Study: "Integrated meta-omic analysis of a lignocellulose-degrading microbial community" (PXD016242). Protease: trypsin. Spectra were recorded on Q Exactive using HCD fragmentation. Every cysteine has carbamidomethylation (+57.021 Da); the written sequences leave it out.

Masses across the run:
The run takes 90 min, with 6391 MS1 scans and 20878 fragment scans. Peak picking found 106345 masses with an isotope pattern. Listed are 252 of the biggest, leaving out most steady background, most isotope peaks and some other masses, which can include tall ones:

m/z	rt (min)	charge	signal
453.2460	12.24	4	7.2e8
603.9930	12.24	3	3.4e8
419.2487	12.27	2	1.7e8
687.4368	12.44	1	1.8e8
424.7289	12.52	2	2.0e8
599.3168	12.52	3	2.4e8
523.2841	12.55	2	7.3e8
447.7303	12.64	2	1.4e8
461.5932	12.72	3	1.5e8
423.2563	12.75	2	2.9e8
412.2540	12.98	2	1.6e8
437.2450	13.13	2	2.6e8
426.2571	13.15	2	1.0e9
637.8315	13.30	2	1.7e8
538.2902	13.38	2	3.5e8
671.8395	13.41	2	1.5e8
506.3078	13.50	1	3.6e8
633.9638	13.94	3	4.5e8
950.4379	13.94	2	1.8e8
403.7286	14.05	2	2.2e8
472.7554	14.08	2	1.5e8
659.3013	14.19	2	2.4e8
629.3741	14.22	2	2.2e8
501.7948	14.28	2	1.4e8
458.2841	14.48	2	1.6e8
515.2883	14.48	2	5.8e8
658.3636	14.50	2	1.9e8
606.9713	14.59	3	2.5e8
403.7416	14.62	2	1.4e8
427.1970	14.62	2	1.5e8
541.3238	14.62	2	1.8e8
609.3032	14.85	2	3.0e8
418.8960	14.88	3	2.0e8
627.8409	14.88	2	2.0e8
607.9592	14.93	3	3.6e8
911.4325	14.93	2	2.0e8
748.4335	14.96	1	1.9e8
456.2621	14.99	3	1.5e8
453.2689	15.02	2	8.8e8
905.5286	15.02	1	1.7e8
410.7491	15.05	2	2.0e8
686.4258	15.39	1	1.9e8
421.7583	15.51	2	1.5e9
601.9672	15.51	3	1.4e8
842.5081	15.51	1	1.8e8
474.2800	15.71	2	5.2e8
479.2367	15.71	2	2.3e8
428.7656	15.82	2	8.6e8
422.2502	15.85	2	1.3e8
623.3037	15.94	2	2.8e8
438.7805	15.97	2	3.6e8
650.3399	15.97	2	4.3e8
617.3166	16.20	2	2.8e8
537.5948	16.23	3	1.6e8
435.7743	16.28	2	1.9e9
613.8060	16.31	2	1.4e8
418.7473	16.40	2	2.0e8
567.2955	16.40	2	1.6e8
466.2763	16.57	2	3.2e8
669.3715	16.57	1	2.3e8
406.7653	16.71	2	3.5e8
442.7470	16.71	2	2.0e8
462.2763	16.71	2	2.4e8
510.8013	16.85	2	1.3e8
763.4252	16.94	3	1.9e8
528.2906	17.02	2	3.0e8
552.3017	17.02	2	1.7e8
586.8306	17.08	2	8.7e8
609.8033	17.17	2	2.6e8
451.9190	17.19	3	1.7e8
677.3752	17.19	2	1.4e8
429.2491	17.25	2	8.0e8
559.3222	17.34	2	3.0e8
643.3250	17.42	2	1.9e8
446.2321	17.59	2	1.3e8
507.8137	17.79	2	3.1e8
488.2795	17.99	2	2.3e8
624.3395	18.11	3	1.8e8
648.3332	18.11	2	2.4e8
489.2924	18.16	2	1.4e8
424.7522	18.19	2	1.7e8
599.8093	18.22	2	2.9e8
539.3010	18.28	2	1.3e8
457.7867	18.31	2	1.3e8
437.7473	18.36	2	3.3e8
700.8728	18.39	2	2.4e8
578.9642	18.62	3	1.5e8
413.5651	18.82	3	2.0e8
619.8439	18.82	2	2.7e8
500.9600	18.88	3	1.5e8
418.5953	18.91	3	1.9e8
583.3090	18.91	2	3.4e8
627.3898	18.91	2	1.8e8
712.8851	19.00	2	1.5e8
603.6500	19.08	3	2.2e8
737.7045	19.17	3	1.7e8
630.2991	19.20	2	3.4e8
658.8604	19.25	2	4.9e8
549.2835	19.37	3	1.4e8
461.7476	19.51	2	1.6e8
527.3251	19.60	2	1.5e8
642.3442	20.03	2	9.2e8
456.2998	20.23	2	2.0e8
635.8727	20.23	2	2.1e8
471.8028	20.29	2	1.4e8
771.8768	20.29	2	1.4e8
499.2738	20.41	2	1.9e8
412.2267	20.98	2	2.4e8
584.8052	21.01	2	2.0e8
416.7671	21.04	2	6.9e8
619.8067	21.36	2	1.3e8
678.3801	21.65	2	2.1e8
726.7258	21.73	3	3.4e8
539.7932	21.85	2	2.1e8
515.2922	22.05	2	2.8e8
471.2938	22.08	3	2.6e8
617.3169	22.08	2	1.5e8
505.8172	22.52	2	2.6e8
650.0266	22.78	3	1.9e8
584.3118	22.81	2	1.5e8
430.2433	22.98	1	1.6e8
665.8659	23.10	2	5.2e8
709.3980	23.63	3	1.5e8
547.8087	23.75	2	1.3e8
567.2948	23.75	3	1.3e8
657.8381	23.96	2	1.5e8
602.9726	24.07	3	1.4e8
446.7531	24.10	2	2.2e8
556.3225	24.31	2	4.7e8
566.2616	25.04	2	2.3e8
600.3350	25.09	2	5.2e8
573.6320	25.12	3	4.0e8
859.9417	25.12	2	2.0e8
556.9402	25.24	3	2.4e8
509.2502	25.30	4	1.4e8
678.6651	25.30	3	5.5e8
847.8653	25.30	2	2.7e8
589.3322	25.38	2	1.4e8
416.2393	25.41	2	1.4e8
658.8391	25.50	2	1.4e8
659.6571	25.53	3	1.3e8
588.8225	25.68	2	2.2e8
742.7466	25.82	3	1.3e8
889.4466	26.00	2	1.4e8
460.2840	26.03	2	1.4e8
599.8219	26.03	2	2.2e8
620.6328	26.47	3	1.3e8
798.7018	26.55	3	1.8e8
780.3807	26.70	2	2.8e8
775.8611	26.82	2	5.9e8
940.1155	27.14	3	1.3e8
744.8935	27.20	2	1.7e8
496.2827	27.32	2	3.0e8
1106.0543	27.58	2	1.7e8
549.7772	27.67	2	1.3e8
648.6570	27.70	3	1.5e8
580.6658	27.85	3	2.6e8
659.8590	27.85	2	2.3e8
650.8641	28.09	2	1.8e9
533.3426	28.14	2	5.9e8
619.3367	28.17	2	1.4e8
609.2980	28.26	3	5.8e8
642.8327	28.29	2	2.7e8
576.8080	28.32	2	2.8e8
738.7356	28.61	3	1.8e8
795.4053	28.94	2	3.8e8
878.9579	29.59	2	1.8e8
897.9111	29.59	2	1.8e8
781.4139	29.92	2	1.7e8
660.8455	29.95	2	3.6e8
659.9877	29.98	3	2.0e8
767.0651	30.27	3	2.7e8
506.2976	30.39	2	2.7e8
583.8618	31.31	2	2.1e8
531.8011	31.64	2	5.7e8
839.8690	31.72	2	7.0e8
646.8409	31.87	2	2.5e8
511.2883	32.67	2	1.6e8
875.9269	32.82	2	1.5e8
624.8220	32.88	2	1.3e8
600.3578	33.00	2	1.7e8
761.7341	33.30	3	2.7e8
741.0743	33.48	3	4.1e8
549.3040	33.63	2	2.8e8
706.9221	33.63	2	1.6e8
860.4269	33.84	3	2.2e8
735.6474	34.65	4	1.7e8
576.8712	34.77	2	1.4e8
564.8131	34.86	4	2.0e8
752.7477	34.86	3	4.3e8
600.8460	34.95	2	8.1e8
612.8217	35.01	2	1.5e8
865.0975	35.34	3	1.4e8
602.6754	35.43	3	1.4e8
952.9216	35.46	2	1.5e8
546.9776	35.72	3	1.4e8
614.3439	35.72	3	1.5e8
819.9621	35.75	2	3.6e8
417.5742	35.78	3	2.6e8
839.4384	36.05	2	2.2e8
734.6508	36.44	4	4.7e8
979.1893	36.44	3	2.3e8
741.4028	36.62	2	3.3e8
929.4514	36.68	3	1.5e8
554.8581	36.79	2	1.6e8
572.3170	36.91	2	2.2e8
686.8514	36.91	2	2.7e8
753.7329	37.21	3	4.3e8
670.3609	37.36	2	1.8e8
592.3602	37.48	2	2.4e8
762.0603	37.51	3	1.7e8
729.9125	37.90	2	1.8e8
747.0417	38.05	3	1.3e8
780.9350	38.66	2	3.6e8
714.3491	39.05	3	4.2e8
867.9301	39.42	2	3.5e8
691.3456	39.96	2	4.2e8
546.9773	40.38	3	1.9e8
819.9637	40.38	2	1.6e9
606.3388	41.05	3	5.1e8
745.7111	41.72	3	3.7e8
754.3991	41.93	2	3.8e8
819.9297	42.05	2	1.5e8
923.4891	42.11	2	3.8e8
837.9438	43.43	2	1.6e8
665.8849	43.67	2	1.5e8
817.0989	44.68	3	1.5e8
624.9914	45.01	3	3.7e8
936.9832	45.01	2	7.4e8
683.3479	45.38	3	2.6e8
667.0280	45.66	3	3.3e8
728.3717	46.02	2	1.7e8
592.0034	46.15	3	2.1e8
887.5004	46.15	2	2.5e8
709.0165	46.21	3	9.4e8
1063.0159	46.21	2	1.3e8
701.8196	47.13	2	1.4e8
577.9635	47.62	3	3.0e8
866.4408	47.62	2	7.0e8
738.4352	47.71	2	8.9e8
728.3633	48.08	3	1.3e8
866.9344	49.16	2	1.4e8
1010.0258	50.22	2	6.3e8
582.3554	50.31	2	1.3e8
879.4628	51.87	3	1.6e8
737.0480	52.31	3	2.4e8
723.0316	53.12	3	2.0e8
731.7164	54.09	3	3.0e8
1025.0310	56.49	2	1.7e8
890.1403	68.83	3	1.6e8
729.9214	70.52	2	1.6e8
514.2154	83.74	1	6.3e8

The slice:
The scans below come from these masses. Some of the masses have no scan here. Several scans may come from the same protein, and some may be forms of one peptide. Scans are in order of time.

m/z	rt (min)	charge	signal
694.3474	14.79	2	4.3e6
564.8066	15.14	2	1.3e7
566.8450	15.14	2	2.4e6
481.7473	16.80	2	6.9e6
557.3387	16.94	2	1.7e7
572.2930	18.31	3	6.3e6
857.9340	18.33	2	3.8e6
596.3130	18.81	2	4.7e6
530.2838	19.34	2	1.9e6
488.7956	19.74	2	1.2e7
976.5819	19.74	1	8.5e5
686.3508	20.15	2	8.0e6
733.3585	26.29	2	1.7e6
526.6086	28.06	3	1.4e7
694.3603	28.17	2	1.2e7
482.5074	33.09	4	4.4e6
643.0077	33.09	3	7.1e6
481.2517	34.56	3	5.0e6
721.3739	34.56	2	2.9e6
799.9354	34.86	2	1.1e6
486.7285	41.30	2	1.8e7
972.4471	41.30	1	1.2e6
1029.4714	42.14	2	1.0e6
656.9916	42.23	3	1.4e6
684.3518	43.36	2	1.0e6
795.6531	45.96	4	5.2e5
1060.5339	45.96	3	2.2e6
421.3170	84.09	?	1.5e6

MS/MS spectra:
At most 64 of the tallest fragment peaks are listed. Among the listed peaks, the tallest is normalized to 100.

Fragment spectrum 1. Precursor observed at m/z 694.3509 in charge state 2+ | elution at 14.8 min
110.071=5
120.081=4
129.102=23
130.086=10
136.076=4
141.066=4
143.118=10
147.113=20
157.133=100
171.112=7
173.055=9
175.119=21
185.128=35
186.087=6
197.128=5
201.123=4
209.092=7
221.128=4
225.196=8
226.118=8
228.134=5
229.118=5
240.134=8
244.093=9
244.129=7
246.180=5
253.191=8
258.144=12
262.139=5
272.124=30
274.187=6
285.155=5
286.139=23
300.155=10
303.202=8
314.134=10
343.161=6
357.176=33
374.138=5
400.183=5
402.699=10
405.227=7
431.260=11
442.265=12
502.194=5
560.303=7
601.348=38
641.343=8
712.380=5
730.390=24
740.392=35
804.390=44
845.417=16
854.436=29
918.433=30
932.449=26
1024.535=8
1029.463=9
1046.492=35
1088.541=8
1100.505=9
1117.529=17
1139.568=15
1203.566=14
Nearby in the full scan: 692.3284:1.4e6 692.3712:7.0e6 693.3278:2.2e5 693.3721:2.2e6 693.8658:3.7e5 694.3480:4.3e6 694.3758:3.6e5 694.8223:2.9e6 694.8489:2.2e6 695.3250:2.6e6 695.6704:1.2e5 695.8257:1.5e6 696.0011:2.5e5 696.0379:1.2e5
Marked peaks: 147.11 -> y1 +K | 246.18 -> y2 +V | 303.20 -> y3 +G | 431.26 -> y4 +Q | 560.30 -> y5 +E | 804.39 -> y7 +PM(+15.99) | 402.70 -> y7^2+ | 918.43 -> y8 +N | 1088.54 -> y10 +GI | 1203.57 -> y11 +D | 185.13 -> b2 +AI | 300.16 -> b3 +D | 357.18 -> b4 +G | 129.10 -> y1-H2O | 130.09 -> y1-NH3 | 740.39 -> y7-CH4SO | 854.44 -> y8-CH4SO | 1024.54 -> y10-CH4SO | 1139.57 -> y11-CH4SO | 157.13 -> a2 | 285.16 -> GIN internal | 286.14 -> IDG internal | 374.14 -> PM(+15.99)E internal | 400.18 -> DGIN internal | 502.19 -> PM(+15.99)EQ internal
Call: AIDGINPM(+15.99)EQGVK
Conf.: very high, 99%
Another precursor seems to contribute: GDVANSDEPVMVR/2 at m/z 694.82, with 173.06 -> b2 | 175.12 -> y1 | 272.12 -> b3 | 274.19 -> y2 | 343.16 -> b4 | 405.23 -> y3 | 601.35 -> y5 | 730.39 -> y6 | 845.42 -> y7 | 932.45 -> y8 | 1046.49 -> y9 | 1117.53 -> y10

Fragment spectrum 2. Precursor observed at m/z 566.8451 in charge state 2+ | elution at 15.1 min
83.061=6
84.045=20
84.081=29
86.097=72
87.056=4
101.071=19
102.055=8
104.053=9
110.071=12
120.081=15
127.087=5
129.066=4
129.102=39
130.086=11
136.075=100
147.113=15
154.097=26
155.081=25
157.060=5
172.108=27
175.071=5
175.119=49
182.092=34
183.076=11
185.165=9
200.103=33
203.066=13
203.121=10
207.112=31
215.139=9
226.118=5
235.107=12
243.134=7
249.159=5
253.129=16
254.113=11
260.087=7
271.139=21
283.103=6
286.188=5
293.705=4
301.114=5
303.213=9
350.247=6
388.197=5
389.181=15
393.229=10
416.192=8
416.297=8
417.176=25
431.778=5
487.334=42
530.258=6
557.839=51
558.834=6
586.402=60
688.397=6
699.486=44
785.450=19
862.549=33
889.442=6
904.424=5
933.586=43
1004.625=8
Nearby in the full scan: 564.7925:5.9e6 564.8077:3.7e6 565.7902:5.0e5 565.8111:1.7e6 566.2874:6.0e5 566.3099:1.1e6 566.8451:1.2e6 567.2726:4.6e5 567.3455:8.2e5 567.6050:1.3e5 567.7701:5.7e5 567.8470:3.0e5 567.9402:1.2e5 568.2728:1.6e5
Marked peaks: 175.12 -> y1 +R | 303.21 -> y2 +K | 416.30 -> y3 +I | 487.33 -> y4 +A | 586.40 -> y5 +V | 293.71 -> y5^2+ | 699.49 -> y6 +L | 350.25 -> y6^2+ | 862.55 -> y7 +Y | 431.78 -> y7^2+ | 933.59 -> y8 +A | 1004.63 -> y9 +A | 200.10 -> b2 +QA | 271.14 -> b3 +A | 286.19 -> y2-NH3 | 182.09 -> b2-H2O | 183.08 -> b2-NH3 | 253.13 -> b3-H2O | 254.11 -> b3-NH3 | 416.19 -> b4-H2O | 417.18 -> b4-NH3 | 530.26 -> b5-NH3 | 101.07 -> a1 | 172.11 -> a2 | 557.84 -> prec-H2O^2+ | 207.11 -> AY-CO internal | 235.11 -> AY internal | 84.05 -> imm(Q-NH3) | 84.08 -> imm(K-NH3) | 86.10 -> imm(L/I) | 136.08 -> imm(Y)
Call: QAAYLVAIKR
Conf.: very high, 99%

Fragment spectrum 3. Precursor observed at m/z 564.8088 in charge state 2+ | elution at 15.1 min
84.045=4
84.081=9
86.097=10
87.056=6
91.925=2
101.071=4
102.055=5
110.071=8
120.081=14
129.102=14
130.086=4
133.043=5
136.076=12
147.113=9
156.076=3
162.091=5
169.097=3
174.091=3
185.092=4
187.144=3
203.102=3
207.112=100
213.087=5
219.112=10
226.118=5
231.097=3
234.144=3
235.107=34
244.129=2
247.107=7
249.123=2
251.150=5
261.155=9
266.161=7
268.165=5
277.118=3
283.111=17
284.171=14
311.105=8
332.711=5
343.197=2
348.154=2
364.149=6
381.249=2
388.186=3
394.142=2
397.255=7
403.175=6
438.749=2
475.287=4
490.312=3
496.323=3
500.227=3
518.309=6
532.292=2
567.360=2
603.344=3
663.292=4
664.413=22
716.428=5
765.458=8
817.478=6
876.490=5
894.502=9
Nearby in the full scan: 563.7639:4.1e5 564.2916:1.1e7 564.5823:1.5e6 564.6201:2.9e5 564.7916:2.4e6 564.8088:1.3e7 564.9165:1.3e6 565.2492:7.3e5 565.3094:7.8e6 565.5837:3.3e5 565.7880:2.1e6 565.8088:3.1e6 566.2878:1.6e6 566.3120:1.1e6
Marked peaks: 147.11 -> y1 +K | 284.17 -> y2 +H | 397.26 -> y3 +L | 496.32 -> y4 +V | 567.36 -> y5 +A | 664.41 -> y6 +P | 332.71 -> y6^2+ | 765.46 -> y7 +T | 894.50 -> y8 +E | 235.11 -> b2 +SF | 364.15 -> b3 +E | 129.10 -> y1-H2O | 130.09 -> y1-NH3 | 266.16 -> y2-H2O | 876.49 -> y8-H2O | 438.75 -> y8-H2O^2+ | 207.11 -> a2 | 169.10 -> PA internal | 203.10 -> ET-CO internal | 213.09 -> ET-H2O internal | 231.10 -> ET internal | 249.12 -> FE-CO internal | 251.15 -> LH internal | 268.17 -> PAV internal | 277.12 -> FE internal | 381.25 -> PAVL internal | 518.31 -> PAVLH internal | 84.05 -> imm(E-H2O) | 84.08 -> imm(K-NH3) | 86.10 -> imm(L/I) | 102.06 -> imm(E) | 110.07 -> imm(H) | 120.08 -> imm(F)
Call: SFETPAVLHK
Conf.: very high, 99%
Another precursor seems to contribute: M(+15.99)YTIQTLNK/2 at m/z 564.29, with 261.16 -> y2 | 311.11 -> b2 | 475.29 -> y4 | 603.34 -> y5 | 716.43 -> y6 | 817.48 -> y7

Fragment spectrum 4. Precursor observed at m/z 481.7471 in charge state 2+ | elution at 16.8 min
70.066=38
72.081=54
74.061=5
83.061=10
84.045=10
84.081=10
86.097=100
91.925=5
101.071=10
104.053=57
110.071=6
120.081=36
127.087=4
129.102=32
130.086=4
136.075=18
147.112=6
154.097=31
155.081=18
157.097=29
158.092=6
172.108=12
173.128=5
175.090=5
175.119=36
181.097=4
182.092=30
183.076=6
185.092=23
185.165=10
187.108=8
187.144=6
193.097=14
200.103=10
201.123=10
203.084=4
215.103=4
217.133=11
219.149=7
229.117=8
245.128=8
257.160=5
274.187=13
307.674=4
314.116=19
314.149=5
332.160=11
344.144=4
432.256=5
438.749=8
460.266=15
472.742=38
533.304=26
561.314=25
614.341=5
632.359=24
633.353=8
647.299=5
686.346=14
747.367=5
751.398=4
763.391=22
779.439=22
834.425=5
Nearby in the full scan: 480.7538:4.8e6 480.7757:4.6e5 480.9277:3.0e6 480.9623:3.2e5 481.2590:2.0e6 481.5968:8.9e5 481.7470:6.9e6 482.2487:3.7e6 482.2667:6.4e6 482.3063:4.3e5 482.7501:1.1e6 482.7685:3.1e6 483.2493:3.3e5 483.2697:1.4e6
Marked peaks: 175.12 -> y1 +R | 274.19 -> y2 +V | 460.27 -> y3 +W | 561.31 -> y4 +T | 763.39 -> y6 +MA | 834.43 -> y7 +A | 200.10 -> b2 +QA | 158.09 -> y1-NH3 | 257.16 -> y2-NH3 | 614.34 -> y5-H2O | 307.67 -> y5-H2O^2+ | 182.09 -> b2-H2O | 183.08 -> b2-NH3 | 314.12 -> b3-NH3 | 101.07 -> a1 | 172.11 -> a2 | 472.74 -> prec-H2O^2+ | 72.08 -> imm(V) | 74.06 -> imm(T) | 84.05 -> imm(Q-NH3) | 104.05 -> imm(M)
Call: QAMATWVR
Conf.: very high, 99%
Another precursor seems to contribute: SPFVTSGIR/2 at m/z 482.27, with 185.09 -> b2 | 332.16 -> b3 | 432.26 -> y4 | 533.30 -> y5 | 779.44 -> y7

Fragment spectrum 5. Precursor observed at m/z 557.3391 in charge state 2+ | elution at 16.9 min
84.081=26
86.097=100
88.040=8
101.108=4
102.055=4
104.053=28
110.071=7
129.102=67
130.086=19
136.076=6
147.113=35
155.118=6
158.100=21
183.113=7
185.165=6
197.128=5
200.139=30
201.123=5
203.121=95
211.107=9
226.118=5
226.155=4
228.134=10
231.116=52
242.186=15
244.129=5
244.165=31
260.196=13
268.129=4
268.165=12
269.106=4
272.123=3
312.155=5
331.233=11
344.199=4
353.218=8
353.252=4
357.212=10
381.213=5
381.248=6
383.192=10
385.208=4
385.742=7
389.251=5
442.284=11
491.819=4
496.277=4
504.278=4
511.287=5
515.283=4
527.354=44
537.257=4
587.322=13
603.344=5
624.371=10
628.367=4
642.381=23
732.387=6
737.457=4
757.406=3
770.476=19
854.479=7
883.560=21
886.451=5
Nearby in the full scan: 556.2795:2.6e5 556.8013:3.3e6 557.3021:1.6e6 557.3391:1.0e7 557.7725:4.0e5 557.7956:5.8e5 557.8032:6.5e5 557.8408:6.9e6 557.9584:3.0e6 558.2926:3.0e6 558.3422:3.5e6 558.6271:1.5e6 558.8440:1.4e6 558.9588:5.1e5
Marked peaks: 147.11 -> y1 +K | 260.20 -> y2 +L | 331.23 -> y3 +A | 527.35 -> y5 +PV | 642.38 -> y6 +D | 770.48 -> y7 +K | 385.74 -> y7^2+ | 883.56 -> y8 +I | 442.28 -> y8^2+ | 491.82 -> y9^2+ +V | 231.12 -> b2 +MV | 344.20 -> b3 +I | 587.32 -> b5 +KD | 854.48 -> b8 +PVA | 129.10 -> y1-H2O | 130.09 -> y1-NH3 | 242.19 -> y2-H2O | 624.37 -> y6-H2O | 203.12 -> a2 | 197.13 -> PV internal | 244.13 -> KD internal | 268.17 -> PVA internal | 312.16 -> DPV internal | 357.21 -> IKD internal | 381.25 -> PVAL internal | 383.19 -> DPVA internal | 84.08 -> imm(K-NH3) | 86.10 -> imm(L/I) | 88.04 -> imm(D) | 101.11 -> imm(K) | 104.05 -> imm(M)
Call: MVIKDPVALK
Conf.: very high, 99%

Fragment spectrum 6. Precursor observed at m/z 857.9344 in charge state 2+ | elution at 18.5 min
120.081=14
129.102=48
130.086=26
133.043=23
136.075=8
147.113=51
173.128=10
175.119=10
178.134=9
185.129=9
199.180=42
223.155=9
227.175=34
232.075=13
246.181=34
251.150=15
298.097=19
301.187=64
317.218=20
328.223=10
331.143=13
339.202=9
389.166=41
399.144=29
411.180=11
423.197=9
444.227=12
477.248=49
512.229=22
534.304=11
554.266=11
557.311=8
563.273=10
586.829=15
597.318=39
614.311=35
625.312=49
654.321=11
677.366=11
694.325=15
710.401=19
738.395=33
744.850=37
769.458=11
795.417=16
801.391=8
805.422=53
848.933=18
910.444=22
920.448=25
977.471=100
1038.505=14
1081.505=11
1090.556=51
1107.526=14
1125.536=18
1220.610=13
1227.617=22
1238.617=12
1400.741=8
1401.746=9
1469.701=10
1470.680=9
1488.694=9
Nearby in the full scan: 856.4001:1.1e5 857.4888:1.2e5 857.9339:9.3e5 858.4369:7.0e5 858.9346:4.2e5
Marked peaks: 147.11 -> y1 +K | 246.18 -> y2 +V | 317.22 -> y3 +A | 477.25 -> y4 +C | 677.37 -> y6 +SI | 805.42 -> y8 +GA | 920.45 -> y9 +N(+0.98) | 977.47 -> y10 +G | 1090.56 -> y11 +L | 1227.62 -> y12 +H | 614.31 -> y12^2+ | 694.33 -> y13^2+ +C | 1488.69 -> y14 +T | 744.85 -> y14^2+ | 801.39 -> y15^2+ +I | 227.18 -> b2 +LI | 328.22 -> b3 +T | 625.31 -> b5 +CH | 738.40 -> b6 +L | 795.42 -> b7 +G | 910.44 -> b8 +N(+0.98) | 1038.51 -> b10 +GA | 1125.54 -> b11 +S | 563.27 -> b11^2+ | 1238.62 -> b12 +I | 129.10 -> y1-H2O | 130.09 -> y1-NH3 | 1470.68 -> y14-H2O | 1107.53 -> b11-H2O | 554.27 -> b11-H2O^2+ | 1220.61 -> b12-H2O | 199.18 -> a2 | 597.32 -> a5 | 710.40 -> a6 | 848.93 -> prec-H2O^2+ | 223.16 -> HL-CO internal | 232.08 -> CA internal | 251.15 -> HL internal | 298.10 -> CH internal | 331.14 -> CAV internal | 399.14 -> TCH internal | 411.18 -> CHL internal | 423.20 -> HLGN(+0.98) internal | 444.23 -> ICAV internal | 512.23 -> ITCH internal | 133.04 -> imm(C(cam))
Call: LITCHLGN(+0.98)GASICAVK
Conf.: very high, 99%

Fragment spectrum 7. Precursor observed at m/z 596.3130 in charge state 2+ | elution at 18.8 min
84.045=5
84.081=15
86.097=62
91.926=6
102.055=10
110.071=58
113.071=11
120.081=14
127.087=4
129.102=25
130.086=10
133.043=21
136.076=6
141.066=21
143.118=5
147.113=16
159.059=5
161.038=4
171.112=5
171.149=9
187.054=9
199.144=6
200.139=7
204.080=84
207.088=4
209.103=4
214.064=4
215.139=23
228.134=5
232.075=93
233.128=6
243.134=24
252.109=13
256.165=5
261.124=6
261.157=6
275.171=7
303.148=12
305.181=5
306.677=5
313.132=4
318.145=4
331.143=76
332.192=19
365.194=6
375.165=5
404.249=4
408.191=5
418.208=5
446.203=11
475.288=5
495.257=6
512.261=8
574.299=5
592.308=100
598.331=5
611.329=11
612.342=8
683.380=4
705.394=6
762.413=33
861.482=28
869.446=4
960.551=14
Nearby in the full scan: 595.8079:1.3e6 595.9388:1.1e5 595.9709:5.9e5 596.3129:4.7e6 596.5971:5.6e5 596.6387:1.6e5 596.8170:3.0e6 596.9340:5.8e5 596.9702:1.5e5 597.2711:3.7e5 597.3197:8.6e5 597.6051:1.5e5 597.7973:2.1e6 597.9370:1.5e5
Marked peaks: 147.11 -> y1 +K | 275.17 -> y3 +GA | 332.19 -> y4 +G | 495.26 -> y5 +Y | 592.31 -> y6 +P | 705.39 -> y7 +I | 762.41 -> y8 +G | 861.48 -> y9 +V | 960.55 -> y10 +V | 232.08 -> b2 +CA | 331.14 -> b3 +V | 129.10 -> y1-H2O | 130.09 -> y1-NH3 | 200.14 -> y2-H2O | 214.06 -> b2-H2O | 313.13 -> b3-H2O | 133.04 -> a1 | 204.08 -> a2 | 303.15 -> a3 | 143.12 -> AV-CO internal | 171.11 -> AV internal | 171.15 -> VV-CO internal | 199.14 -> VV internal | 233.13 -> PY-CO internal | 256.17 -> VVG internal | 261.12 -> PY internal | 318.15 -> PYG internal | 375.17 -> PYGG internal | 446.20 -> PYGGA internal | 84.08 -> imm(K-NH3) | 86.10 -> imm(L/I) | 136.08 -> imm(Y)
Call: CAVVGIPYGGAK
Conf.: very high, 99%

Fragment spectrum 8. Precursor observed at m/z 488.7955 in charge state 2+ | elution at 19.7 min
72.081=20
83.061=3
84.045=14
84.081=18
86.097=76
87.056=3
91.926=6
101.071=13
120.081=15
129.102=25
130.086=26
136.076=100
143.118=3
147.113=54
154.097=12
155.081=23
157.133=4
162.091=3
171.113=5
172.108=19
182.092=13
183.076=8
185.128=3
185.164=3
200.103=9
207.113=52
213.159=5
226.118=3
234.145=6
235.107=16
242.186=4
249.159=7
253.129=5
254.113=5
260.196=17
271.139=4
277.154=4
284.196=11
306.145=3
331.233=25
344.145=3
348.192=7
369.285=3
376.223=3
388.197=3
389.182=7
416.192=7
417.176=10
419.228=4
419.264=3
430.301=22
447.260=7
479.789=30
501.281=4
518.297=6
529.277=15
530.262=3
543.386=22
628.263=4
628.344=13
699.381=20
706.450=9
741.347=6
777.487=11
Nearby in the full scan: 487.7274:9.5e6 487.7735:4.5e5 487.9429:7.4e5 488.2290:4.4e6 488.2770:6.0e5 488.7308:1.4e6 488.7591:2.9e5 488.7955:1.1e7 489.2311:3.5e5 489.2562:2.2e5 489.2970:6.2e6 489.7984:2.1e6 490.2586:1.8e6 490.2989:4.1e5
Relative to scan 2, the neutral mass is about 156.10 Da lighter. The peaks in common include scan 2's b2 and b3. Moved by the same mass: that scan's y2 to 147.11 (y1 here), y3 to 260.20 (y2 here), y4 to 331.23 (y3 here), y5 to 430.30 (y4 here), y6 to 543.39 (y5 here).
Marked peaks: 147.11 -> y1 +K | 260.20 -> y2 +I | 331.23 -> y3 +A | 430.30 -> y4 +V | 543.39 -> y5 +L | 706.45 -> y6 +Y | 777.49 -> y7 +A | 200.10 -> b2 +QA | 271.14 -> b3 +A | 129.10 -> y1-H2O | 130.09 -> y1-NH3 | 242.19 -> y2-H2O | 182.09 -> b2-H2O | 183.08 -> b2-NH3 | 253.13 -> b3-H2O | 254.11 -> b3-NH3 | 416.19 -> b4-H2O | 417.18 -> b4-NH3 | 529.28 -> b5-H2O | 530.26 -> b5-NH3 | 628.34 -> b6-H2O | 699.38 -> b7-H2O | 101.07 -> a1 | 172.11 -> a2 | 479.79 -> prec-H2O^2+ | 143.12 -> VA-CO internal | 157.13 -> AI-CO internal | 171.11 -> VA internal | 185.13 -> AI internal | 185.16 -> LV-CO internal | 207.11 -> AY-CO internal | 213.16 -> LV internal | 235.11 -> AY internal | 249.16 -> YL-CO internal | 277.15 -> YL internal | 284.20 -> LVA internal | 306.15 -> AAY internal | 348.19 -> AYL internal | 376.22 -> YLV internal | 419.23 -> AAYL internal | 447.26 -> AYLV internal | 72.08 -> imm(V) | 84.05 -> imm(Q-NH3) | 84.08 -> imm(K-NH3) | 86.10 -> imm(L/I) | 136.08 -> imm(Y)
Call: QAAYLVAIK
Conf.: very high, 99%

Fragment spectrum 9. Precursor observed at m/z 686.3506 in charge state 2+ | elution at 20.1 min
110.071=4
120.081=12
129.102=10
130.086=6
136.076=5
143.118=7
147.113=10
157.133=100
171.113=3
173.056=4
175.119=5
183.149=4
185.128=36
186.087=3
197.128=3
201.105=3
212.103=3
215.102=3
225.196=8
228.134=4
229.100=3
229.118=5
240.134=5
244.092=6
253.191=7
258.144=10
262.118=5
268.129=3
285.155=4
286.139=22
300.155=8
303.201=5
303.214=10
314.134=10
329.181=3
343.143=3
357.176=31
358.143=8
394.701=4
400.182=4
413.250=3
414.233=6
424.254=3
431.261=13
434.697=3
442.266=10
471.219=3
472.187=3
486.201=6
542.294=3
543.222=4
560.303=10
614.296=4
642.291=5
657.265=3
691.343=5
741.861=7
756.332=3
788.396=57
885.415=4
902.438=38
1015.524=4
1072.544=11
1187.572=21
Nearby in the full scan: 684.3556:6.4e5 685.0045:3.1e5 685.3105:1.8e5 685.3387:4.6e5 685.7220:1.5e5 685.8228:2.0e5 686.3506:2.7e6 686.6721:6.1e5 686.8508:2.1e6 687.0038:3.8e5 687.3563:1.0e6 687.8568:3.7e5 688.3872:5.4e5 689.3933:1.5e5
Relative to scan 1, the neutral mass is about 16.00 Da lighter. Shared peaks include that scan's b2, b3, b4, y1, y3, y4 and y5. Moved by the same mass, divided by the ion's charge: that scan's y7 to 788.40, y7^2+ to 394.70, y8 to 902.44, y10 to 1072.54, y11 to 1187.57.
Marked peaks: 147.11 -> y1 +K | 303.20 -> y3 +GV | 431.26 -> y4 +Q | 560.30 -> y5 +E | 691.34 -> y6 +M | 788.40 -> y7 +P | 394.70 -> y7^2+ | 902.44 -> y8 +N | 1015.52 -> y9 +I | 1072.54 -> y10 +G | 1187.57 -> y11 +D | 185.13 -> b2 +AI | 300.16 -> b3 +D | 357.18 -> b4 +G | 129.10 -> y1-H2O | 130.09 -> y1-NH3 | 413.25 -> y4-H2O | 414.23 -> y4-NH3 | 542.29 -> y5-H2O | 885.42 -> y8-NH3 | 157.13 -> a2 | 329.18 -> a4 | 143.12 -> GI-CO internal | 171.11 -> GI internal | 173.06 -> DG internal | 186.09 -> QG internal | 201.11 -> PM-CO internal | 212.10 -> NP internal | 228.13 -> IN internal | 229.10 -> PM internal | 229.12 -> ID internal | 285.16 -> GIN internal | 286.14 -> IDG internal | 343.14 -> NPM internal | 358.14 -> PME internal | 400.18 -> DGIN internal | 472.19 -> NPME internal | 486.20 -> PMEQ internal | 543.22 -> PMEQG internal | 642.29 -> PMEQGV internal
Call: AIDGINPMEQGVK
Conf.: very high, 99%

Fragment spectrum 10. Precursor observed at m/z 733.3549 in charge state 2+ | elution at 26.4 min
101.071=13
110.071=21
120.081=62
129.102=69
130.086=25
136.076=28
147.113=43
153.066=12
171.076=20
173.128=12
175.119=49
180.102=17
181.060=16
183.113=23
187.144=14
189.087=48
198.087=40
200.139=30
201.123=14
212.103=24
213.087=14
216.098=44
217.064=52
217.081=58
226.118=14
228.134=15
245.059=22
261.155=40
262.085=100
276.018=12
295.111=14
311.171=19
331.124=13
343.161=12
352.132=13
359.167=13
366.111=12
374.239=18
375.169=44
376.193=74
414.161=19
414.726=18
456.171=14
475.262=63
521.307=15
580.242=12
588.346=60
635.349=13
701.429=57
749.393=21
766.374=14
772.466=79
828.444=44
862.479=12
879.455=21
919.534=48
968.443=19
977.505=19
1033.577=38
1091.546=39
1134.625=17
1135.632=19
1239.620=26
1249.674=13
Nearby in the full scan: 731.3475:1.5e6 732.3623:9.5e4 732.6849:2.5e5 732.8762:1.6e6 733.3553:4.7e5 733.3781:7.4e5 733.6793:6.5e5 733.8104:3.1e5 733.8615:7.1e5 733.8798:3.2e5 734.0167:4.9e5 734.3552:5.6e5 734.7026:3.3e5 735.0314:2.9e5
Marked peaks: 147.11 -> y1 +K | 261.16 -> y2 +N | 374.24 -> y3 +L | 521.31 -> y4 +F | 635.35 -> y5 +N | 749.39 -> y6 +N | 862.48 -> y7 +I | 977.51 -> y8 +D | 1091.55 -> y9 +N | 262.09 -> b2 +M(+15.99)N | 375.17 -> b3 +I | 129.10 -> y1-H2O | 130.09 -> y1-NH3 | 198.09 -> b2-CH4SO | 245.06 -> b2-NH3 | 311.17 -> b3-CH4SO | 343.16 -> IND internal | 120.08 -> imm(F)
Call: M(+15.99)NINDINNFLNK
Conf.: high, 90%

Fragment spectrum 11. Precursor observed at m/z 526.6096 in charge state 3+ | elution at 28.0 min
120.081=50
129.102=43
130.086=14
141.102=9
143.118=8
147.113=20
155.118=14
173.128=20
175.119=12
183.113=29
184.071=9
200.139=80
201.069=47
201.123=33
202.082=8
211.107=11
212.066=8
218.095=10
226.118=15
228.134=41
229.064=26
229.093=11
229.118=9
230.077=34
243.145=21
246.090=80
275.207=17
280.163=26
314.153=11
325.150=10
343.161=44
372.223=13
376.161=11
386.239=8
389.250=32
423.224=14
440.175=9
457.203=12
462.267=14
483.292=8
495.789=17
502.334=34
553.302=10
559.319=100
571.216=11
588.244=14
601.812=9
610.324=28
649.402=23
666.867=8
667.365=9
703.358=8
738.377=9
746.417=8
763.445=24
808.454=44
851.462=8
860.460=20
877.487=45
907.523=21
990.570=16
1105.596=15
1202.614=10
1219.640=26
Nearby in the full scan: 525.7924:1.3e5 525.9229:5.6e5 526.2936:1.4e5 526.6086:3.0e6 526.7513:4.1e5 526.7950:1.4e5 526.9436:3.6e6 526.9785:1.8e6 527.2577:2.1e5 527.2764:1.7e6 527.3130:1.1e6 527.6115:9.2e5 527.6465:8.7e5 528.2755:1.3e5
Marked peaks: 147.11 -> y1 +K | 275.21 -> y2 +K | 389.25 -> y3 +N | 502.33 -> y4 +L | 649.40 -> y5 +F | 763.45 -> y6 +N | 877.49 -> y7 +N | 990.57 -> y8 +I | 495.79 -> y8^2+ | 1105.60 -> y9 +D | 553.30 -> y9^2+ | 1219.64 -> y10 +N | 610.32 -> y10^2+ | 666.87 -> y11^2+ +I | 246.09 -> b2 +MN | 588.24 -> b5 +IND | 129.10 -> y1-H2O | 130.09 -> y1-NH3 | 372.22 -> y3-NH3 | 746.42 -> y6-NH3 | 860.46 -> y7-NH3 | 1202.61 -> y10-NH3 | 601.81 -> y10-NH3^2+ | 229.06 -> b2-NH3 | 571.22 -> b5-NH3 | 218.10 -> a2 | 200.14 -> NI-CO internal | 201.12 -> DI-CO internal | 202.08 -> ND-CO internal | 228.13 -> NI internal | 229.09 -> NN internal | 229.12 -> DI internal | 230.08 -> ND internal | 243.15 -> NK internal | 343.16 -> IND internal | 376.16 -> NNF internal | 457.20 -> NIND internal | 120.08 -> imm(F) | 667.37 -> y11^2+ M+1
Call: MNINDINNFLNKK
Conf.: very high, 99%
Another precursor seems to contribute: KGVTPPIDVLPSLSR/3 at m/z 526.98, with 175.12 -> y1 | 386.24 -> b4 | 462.27 -> y4 | 483.29 -> b5 | 559.32 -> y5 | 808.45 -> b8 | 907.52 -> b9

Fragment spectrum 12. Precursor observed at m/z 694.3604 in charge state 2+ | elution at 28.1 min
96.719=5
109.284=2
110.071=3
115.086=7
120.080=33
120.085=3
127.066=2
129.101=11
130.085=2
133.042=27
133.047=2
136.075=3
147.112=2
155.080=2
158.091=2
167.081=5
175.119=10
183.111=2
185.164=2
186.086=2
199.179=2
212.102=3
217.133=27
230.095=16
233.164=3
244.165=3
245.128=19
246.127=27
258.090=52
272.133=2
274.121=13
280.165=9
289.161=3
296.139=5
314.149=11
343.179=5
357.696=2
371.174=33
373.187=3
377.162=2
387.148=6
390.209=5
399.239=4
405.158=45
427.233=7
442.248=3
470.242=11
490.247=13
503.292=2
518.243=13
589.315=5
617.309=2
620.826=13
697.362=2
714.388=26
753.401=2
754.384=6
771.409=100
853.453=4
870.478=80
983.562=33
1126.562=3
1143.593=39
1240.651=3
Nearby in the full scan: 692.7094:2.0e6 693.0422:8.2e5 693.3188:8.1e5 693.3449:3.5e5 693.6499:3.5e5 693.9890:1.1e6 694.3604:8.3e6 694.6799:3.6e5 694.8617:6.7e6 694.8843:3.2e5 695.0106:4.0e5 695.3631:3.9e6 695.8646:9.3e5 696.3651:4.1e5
Marked peaks: 175.12 -> y1 +R | 289.16 -> y2 +N | 390.21 -> y3 +T | 503.29 -> y4 +L | 714.39 -> y6 +PN | 357.70 -> y6^2+ | 771.41 -> y7 +G | 870.48 -> y8 +V | 983.56 -> y9 +I | 1143.59 -> y10 +C | 1240.65 -> y11 +P | 620.83 -> y11^2+ | 245.13 -> b2 +FP | 405.16 -> b3 +C | 518.24 -> b4 +I | 617.31 -> b5 +V | 158.09 -> y1-NH3 | 272.13 -> y2-NH3 | 697.36 -> y6-NH3 | 753.40 -> y7-H2O | 754.38 -> y7-NH3 | 853.45 -> y8-NH3 | 427.23 -> y8-NH3^2+ | 1126.56 -> y10-NH3 | 387.15 -> b3-H2O | 217.13 -> a2 | 377.16 -> a3 | 490.25 -> a4 | 589.32 -> a5 | 155.08 -> GP internal | 212.10 -> PN internal | 230.10 -> PC-CO internal | 246.13 -> CI-CO internal | 258.09 -> PC internal | 274.12 -> CI internal | 371.17 -> PCI internal | 373.19 -> CIV internal | 470.24 -> PCIV internal | 120.08 -> imm(F) | 133.04 -> imm(C(cam))
Call: FPCIVGPNLTNR
Conf.: very high, 99%

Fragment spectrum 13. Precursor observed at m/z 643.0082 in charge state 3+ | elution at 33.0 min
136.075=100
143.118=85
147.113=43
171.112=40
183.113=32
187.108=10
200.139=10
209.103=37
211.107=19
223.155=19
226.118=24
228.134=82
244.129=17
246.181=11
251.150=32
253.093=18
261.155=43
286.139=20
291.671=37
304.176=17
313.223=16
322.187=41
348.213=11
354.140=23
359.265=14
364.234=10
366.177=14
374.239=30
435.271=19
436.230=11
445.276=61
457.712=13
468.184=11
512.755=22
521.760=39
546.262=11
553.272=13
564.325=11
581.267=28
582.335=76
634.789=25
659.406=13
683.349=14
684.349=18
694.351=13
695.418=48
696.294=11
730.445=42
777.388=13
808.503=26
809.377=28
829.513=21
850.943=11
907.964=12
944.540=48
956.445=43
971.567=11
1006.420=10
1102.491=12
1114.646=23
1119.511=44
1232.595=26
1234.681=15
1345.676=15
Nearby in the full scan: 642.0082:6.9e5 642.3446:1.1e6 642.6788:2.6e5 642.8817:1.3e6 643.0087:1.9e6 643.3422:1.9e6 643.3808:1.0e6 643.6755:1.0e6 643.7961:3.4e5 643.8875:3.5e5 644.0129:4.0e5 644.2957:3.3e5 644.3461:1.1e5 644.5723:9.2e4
Marked peaks: none made
Call: unassigned

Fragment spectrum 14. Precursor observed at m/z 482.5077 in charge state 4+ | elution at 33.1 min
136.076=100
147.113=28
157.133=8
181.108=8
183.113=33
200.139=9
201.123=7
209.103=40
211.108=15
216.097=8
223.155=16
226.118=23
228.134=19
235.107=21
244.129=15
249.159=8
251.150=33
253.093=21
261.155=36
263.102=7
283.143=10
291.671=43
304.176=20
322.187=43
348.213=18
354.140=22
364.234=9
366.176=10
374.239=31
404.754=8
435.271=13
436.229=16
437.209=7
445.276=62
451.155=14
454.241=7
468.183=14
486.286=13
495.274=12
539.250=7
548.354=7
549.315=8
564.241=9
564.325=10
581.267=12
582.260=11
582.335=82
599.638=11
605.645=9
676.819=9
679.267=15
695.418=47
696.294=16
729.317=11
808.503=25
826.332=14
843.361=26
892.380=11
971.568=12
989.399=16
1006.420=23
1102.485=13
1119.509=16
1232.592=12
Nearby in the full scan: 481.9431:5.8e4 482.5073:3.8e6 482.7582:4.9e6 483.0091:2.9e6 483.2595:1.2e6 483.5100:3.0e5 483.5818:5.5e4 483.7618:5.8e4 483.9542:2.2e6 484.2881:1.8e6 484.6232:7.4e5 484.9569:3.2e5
Marked peaks: none made
Call: none found

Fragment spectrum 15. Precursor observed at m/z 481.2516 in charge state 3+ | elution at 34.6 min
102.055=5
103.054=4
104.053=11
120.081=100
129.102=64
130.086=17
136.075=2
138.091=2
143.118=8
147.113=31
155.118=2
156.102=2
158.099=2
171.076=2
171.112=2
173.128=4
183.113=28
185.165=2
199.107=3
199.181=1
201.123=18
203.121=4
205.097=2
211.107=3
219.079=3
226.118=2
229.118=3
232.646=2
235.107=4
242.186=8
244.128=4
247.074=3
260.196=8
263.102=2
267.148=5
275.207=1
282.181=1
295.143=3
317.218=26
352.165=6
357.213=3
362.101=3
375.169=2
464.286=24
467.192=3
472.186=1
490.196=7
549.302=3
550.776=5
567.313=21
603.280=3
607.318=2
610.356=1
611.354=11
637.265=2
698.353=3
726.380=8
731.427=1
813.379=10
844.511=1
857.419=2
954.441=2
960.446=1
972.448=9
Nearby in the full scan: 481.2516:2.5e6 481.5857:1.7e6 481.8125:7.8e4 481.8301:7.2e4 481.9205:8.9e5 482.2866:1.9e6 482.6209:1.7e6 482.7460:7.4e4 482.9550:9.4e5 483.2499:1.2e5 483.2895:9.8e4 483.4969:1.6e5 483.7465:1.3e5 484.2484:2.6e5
Marked peaks: 147.11 -> y1 +K | 260.20 -> y2 +I | 317.22 -> y3 +G | 464.29 -> y4 +F | 232.65 -> y4^2+ | 611.35 -> y5 +F | 726.38 -> y6 +D | 857.42 -> y7 +M | 972.45 -> y8 +D | 550.78 -> y9^2+ +K | 607.32 -> y10^2+ +L | 229.12 -> b2 +EV | 129.10 -> y1-H2O | 130.09 -> y1-NH3 | 242.19 -> y2-H2O | 954.44 -> y8-H2O | 211.11 -> b2-H2O | 567.31 -> b5-H2O | 698.35 -> b6-H2O | 813.38 -> b7-H2O | 960.45 -> b8-H2O | 102.06 -> a1 | 201.12 -> a2 | 143.12 -> GI-CO internal | 171.11 -> GI internal | 205.10 -> FG internal | 219.08 -> DM-CO internal | 235.11 -> DF-CO internal | 244.13 -> KD internal | 247.07 -> DM internal | 263.10 -> DF internal | 267.15 -> FF-CO internal | 295.14 -> FF internal | 352.17 -> FFG internal | 357.21 -> LKD internal | 362.10 -> DMD internal | 375.17 -> KDM internal | 467.19 -> DFFG internal | 490.20 -> KDMD internal | 104.05 -> imm(M) | 120.08 -> imm(F)
Call: EVLKDMDFFGIK
Conf.: very high, 99%

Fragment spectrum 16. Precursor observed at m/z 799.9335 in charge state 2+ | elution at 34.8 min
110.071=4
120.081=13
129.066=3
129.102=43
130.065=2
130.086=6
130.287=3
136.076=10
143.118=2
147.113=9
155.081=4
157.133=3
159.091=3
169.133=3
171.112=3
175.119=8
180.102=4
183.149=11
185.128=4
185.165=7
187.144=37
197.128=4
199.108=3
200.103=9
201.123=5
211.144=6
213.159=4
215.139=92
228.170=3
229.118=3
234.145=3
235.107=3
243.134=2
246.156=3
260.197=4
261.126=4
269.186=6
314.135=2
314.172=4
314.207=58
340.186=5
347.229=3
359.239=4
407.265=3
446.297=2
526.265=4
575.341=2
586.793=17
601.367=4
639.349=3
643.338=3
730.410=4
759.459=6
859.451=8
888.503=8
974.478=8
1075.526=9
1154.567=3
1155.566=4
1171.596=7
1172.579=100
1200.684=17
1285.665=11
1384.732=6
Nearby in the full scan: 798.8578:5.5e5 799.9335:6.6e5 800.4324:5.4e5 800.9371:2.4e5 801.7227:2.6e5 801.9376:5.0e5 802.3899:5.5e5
Marked peaks: 175.12 -> y1 +R | 246.16 -> y2 +A | 359.24 -> y3 +I | 601.37 -> y5 +LE | 730.41 -> y6 +E | 859.45 -> y7 +E | 974.48 -> y8 +N(+0.98) | 1075.53 -> y9 +T | 1172.58 -> y10 +P | 586.79 -> y10^2+ | 1285.67 -> y11 +I | 643.34 -> y11^2+ | 1384.73 -> y12 +V | 215.14 -> b2 +TL | 314.21 -> b3 +V | 1154.57 -> y10-H2O | 197.13 -> b2-H2O | 187.14 -> a2 | 157.13 -> IA-CO internal | 171.11 -> PT-CO internal | 183.15 -> IP-CO internal | 185.13 -> IA internal | 185.17 -> LV-CO internal | 199.11 -> PT internal | 211.14 -> IP internal | 213.16 -> LV internal | 243.13 -> EL internal | 314.14 -> PTN(+0.98) internal | 314.17 -> EIA internal | 1155.57 -> y10-H2O M+1
Call: TLVIPTN(+0.98)EELEIAR
Conf.: very high, 99%

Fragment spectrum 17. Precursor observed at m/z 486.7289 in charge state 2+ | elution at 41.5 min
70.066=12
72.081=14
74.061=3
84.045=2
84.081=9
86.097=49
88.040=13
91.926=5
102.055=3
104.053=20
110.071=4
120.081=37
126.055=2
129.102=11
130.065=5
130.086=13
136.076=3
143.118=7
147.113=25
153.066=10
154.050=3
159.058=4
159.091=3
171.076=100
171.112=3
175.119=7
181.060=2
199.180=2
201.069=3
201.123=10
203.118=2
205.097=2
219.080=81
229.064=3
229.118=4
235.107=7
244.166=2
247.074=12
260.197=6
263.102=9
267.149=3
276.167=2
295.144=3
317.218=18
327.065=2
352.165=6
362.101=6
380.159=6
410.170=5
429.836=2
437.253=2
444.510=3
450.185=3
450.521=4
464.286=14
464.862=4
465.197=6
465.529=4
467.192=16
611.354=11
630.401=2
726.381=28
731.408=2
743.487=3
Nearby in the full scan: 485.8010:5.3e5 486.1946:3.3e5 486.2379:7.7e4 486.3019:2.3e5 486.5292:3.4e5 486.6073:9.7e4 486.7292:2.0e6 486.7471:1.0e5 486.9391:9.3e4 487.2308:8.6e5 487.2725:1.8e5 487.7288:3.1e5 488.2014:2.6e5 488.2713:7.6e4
Relative to scan 15, the neutral mass is about 469.29 Da lighter. Shared peaks include scan 15's y1, y2, y3, y4, y5 and y6.
Marked peaks: 147.11 -> y1 +K | 260.20 -> y2 +I | 317.22 -> y3 +G | 464.29 -> y4 +F | 611.35 -> y5 +F | 726.38 -> y6 +D | 247.07 -> b2 +DM | 362.10 -> b3 +D | 129.10 -> y1-H2O | 130.09 -> y1-NH3 | 229.06 -> b2-H2O | 88.04 -> a1 | 219.08 -> a2 | 143.12 -> GI-CO internal | 171.11 -> GI internal | 205.10 -> FG internal | 235.11 -> DF-CO internal | 263.10 -> DF internal | 267.15 -> FF-CO internal | 295.14 -> FF internal | 352.17 -> FFG internal | 410.17 -> DFF internal | 467.19 -> DFFG internal | 84.08 -> imm(K-NH3) | 86.10 -> imm(L/I) | 104.05 -> imm(M) | 120.08 -> imm(F)
Call: DMDFFGIK
Conf.: very high, 99%

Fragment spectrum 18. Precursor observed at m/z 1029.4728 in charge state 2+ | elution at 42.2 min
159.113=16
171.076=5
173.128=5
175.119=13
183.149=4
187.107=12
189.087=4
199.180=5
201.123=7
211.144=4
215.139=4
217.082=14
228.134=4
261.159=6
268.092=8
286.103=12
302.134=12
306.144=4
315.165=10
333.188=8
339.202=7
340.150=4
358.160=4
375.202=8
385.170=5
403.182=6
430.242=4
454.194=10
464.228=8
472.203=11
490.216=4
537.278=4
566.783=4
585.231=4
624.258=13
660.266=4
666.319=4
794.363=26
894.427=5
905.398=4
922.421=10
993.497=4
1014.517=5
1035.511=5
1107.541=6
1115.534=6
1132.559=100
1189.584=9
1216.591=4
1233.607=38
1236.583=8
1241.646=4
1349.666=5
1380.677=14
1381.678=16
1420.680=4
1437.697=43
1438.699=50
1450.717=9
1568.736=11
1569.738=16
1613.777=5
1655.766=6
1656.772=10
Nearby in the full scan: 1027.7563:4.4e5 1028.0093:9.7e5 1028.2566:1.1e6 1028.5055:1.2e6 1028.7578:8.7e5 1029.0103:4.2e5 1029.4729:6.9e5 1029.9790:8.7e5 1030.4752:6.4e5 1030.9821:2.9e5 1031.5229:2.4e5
Marked peaks: 175.12 -> y1 +R | 333.19 -> y3 +GT | 464.23 -> y4 +M | 624.26 -> y5 +C | 794.36 -> y7 +GL | 922.42 -> y8 +Q | 1035.51 -> y9 +L | 1132.56 -> y10 +P | 566.78 -> y10^2+ | 1233.61 -> y11 +T | 1380.68 -> y12 +F | 1437.70 -> y13 +G | 1568.74 -> y14 +M | 1655.77 -> y15 +S | 187.11 -> b2 +SV | 302.13 -> b3 +D | 403.18 -> b4 +T | 490.22 -> b5 +S | 905.40 -> y8-NH3 | 1115.53 -> y10-NH3 | 1216.59 -> y11-NH3 | 1420.68 -> y13-NH3 | 385.17 -> b4-H2O | 472.20 -> b5-H2O | 660.27 -> b7-H2O | 159.11 -> a2 | 171.08 -> TS-H2O internal | 183.15 -> PL-CO internal | 189.09 -> TS internal | 211.14 -> PL internal | 217.08 -> DT internal | 306.14 -> GFT internal | 339.20 -> PLQ internal | 1381.68 -> y12 M+1 | 1438.70 -> y13 M+1 | 1569.74 -> y14 M+1 | 1656.77 -> y15 M+1
Call: SVDTSMGFTPLQGLCMGTR
Conf.: very high, 99%
Another precursor seems to contribute: TVNMYTLENVEVEFNTR/2 at m/z 1029.99, with 201.12 -> b2 | 315.17 -> b3 | 537.28 -> y4 | 666.32 -> y5 | 894.43 -> y7 | 993.50 -> y8 | 1107.54 -> y9 | 1236.58 -> y10 | 1349.67 -> y11 | 1450.72 -> y12 | 1613.78 -> y13

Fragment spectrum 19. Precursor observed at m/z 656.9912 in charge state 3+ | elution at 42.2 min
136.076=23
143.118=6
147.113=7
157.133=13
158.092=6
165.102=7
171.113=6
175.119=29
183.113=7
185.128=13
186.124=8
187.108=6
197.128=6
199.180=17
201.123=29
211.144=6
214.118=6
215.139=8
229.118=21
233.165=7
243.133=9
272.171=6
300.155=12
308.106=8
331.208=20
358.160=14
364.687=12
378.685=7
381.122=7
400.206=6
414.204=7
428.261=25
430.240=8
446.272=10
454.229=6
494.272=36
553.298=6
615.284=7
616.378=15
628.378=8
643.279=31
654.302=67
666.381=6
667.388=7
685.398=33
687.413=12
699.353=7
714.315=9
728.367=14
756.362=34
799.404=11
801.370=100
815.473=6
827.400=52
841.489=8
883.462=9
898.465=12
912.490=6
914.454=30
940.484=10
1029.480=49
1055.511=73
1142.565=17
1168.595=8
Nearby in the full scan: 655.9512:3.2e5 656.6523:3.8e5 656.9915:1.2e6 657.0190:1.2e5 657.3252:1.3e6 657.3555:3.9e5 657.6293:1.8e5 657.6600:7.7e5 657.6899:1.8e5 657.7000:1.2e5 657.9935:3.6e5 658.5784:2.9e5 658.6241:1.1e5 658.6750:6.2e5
Marked peaks: 175.12 -> y1 +R | 331.21 -> y3 +GV | 494.27 -> y4 +Y | 654.30 -> y5 +C | 801.37 -> y6 +F | 914.45 -> y7 +I | 1029.48 -> y8 +D | 1142.57 -> y9 +L | 643.28 -> b6 | 756.36 -> b7 +L | 378.69 -> b7^2+ | 827.40 -> b8 +A | 414.20 -> b8^2+ | 940.48 -> b9 +L | 1055.51 -> b10 +D | 1168.60 -> b11 +I | 158.09 -> y1-NH3 | 615.28 -> a6 | 728.37 -> a7 | 799.40 -> a8 | 912.49 -> a9 | 157.13 -> LA-CO internal | 185.13 -> LA internal | 201.12 -> LD-CO internal | 229.12 -> LD internal | 300.16 -> ALD internal | 308.11 -> FC internal | 381.12 -> CYG internal | 136.08 -> imm(Y)
Call: GDDRAQLALDIFCYGVR
Conf.: very high, 99%

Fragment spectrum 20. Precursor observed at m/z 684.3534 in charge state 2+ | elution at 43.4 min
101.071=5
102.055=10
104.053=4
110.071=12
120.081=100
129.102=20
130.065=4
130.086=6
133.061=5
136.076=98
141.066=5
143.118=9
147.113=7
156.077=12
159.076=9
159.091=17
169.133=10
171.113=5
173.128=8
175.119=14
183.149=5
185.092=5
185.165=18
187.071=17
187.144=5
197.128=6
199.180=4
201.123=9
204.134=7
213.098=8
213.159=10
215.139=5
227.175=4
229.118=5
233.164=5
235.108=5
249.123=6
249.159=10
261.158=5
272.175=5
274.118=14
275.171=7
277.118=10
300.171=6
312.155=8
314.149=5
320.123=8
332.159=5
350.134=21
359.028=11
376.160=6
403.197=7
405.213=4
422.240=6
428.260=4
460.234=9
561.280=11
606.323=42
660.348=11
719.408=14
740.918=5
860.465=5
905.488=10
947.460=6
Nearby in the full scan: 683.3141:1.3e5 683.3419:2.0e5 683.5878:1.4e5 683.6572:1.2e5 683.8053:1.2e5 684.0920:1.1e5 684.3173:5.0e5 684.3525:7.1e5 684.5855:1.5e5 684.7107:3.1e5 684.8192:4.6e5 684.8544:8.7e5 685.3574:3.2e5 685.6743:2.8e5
Marked peaks: 147.11 -> y1 +K | 204.13 -> y2 +G | 275.17 -> y3 +A | 422.24 -> y4 +F | 606.32 -> y6 +PS | 719.41 -> y7 +L | 905.49 -> y8 +W | 187.07 -> b2 +GE | 350.13 -> b3 +Y | 129.10 -> y1-H2O | 130.09 -> y1-NH3 | 405.21 -> y4-NH3 | 159.08 -> a2 | 185.09 -> PS internal | 235.11 -> SF internal | 272.18 -> LW-CO internal | 300.17 -> LW internal | 314.15 -> PSF-H2O internal | 332.16 -> PSF internal | 403.20 -> PSFA internal | 102.06 -> imm(E) | 120.08 -> imm(F) | 136.08 -> imm(Y) | 159.09 -> imm(W)
Call: GEYLWLPSFAGK
Conf.: very high, 99%

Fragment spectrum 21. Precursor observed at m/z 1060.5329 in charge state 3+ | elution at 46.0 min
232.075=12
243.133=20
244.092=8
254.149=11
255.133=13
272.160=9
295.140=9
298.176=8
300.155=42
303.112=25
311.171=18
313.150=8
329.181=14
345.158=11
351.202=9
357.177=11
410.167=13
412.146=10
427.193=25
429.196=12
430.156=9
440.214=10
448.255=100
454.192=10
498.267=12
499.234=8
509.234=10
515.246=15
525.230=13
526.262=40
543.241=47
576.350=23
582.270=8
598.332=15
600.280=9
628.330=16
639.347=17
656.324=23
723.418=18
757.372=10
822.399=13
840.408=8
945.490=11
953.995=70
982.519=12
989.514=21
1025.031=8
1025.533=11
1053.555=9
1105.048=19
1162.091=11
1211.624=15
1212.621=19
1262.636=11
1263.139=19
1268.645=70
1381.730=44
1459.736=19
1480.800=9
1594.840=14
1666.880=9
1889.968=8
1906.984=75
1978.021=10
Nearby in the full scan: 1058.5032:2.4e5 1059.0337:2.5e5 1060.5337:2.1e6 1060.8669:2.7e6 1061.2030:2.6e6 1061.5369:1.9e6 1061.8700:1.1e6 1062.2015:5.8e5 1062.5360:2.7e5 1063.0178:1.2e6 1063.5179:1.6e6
Marked peaks: 351.20 -> y3 +FGK | 448.26 -> y4 +P | 576.35 -> y5 +K | 723.42 -> y6 +F | 982.52 -> y8 +CV | 1053.56 -> y9 +A | 1211.62 -> y11 +GT | 1268.65 -> y12 +G | 1381.73 -> y13 +I | 1480.80 -> y14 +V | 1594.84 -> y15 +N | 1906.98 -> y19 | 954.00 -> y19^2+ | 1978.02 -> y20 +A | 989.51 -> y20^2+ | 1025.03 -> y21^2+ +A | 1105.05 -> y22^2+ +C | 1262.64 -> y25^2+ +TTI | 300.16 -> b3 +DAL | 429.20 -> b4 +E | 543.24 -> b6 +GG | 656.32 -> b7 +I | 757.37 -> b8 +T | 1889.97 -> y19-NH3 | 945.49 -> y19-NH3^2+ | 525.23 -> b6-H2O | 840.41 -> b9-H2O | 272.16 -> a3 | 515.25 -> a6 | 628.33 -> a7 | 232.08 -> CA internal | 243.13 -> LE internal | 244.09 -> EGG internal | 303.11 -> CAA internal | 313.15 -> APGS internal | 329.18 -> GGIT internal | 345.16 -> ICA internal | 357.18 -> LEGG internal | 427.19 -> PGSAN internal | 526.26 -> PGSANV internal | 1025.53 -> y21^2+ M+1 | 1212.62 -> y11 M+1 | 1263.14 -> y25^2+ M+1
Call: DALEGGITTICAAPGSANVIGGTACVFKPFGK
Conf.: very high, 99%

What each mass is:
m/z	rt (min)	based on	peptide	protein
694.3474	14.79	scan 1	AIDGINPM(+15.99)EQGVK	Dihydroorotase (B5Y7H5)
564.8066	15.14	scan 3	SFETPAVLHK	Dihydroorotase (B5Y7H5)
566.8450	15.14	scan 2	QAAYLVAIKR	gluD
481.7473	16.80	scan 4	QAMATWVR	Uroporphyrinogen decarboxylase (URO-D) domain-containing protein (U4QKJ7)
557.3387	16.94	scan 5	MVIKDPVALK	Dihydroorotase (B5Y7H5)
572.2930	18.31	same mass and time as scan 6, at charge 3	LITCHLGN(+0.98)GASICAVK	ackA
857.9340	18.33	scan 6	LITCHLGN(+0.98)GASICAVK	ackA
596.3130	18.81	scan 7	CAVVGIPYGGAK	gluD
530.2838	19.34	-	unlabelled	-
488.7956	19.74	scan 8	QAAYLVAIK	gluD
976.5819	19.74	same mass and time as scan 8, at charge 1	QAAYLVAIK	gluD
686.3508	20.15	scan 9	AIDGINPMEQGVK	Dihydroorotase (B5Y7H5)
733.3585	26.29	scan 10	M(+15.99)NINDINNFLNK	ackA
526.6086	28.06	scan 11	MNINDINNFLNKK	ackA
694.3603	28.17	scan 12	FPCIVGPNLTNR	Dihydroorotase (B5Y7H5)
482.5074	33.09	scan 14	unlabelled	-
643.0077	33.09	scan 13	unlabelled	-
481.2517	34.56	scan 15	EVLKDMDFFGIK	ackA
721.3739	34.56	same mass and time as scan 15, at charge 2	EVLKDMDFFGIK	ackA
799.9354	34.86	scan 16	TLVIPTN(+0.98)EELEIAR	ackA
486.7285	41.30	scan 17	DMDFFGIK	ackA
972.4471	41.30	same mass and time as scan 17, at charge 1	DMDFFGIK	ackA
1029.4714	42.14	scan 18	SVDTSMGFTPLQGLCMGTR	ackA
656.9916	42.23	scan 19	GDDRAQLALDIFCYGVR	ackA
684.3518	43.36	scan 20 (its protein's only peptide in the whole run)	GEYLWLPSFAGK	PEGA domain-containing protein (B5Y9X4) (rests on one peptide)
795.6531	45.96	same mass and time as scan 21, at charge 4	DALEGGITTICAAPGSANVIGGTACVFKPFGK	Dihydroorotase (B5Y7H5)
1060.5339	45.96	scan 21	DALEGGITTICAAPGSANVIGGTACVFKPFGK	Dihydroorotase (B5Y7H5)
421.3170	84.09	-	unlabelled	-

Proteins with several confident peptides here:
- Scans 1, 3, 5, 9, 12 and 21: 5 peptides of Dihydroorotase (COPRO5265_0356, B5Y7H5, Coprothermobacter proteolyticus). These scans cover residues 91-135, 140-149, 265-276 and 285-294 of its 388 residues.
- Scans 2, 7 and 8: 3 peptides of Glutamate dehydrogenase (gluD, F4LUC0, Tepidanaerobacter acetatoxydans). These scans cover residues 95-106 and 401-410 of its 421 residues.
- Scans 6, 10, 11, 15, 16, 17, 18 and 19: 8 peptides of Acetate kinase (ackA, O52594, Acetivibrio thermocellus). These scans cover residues 204-219, 223-241, 259-271, 294-310, 342-353 and 377-390 of its 399 residues.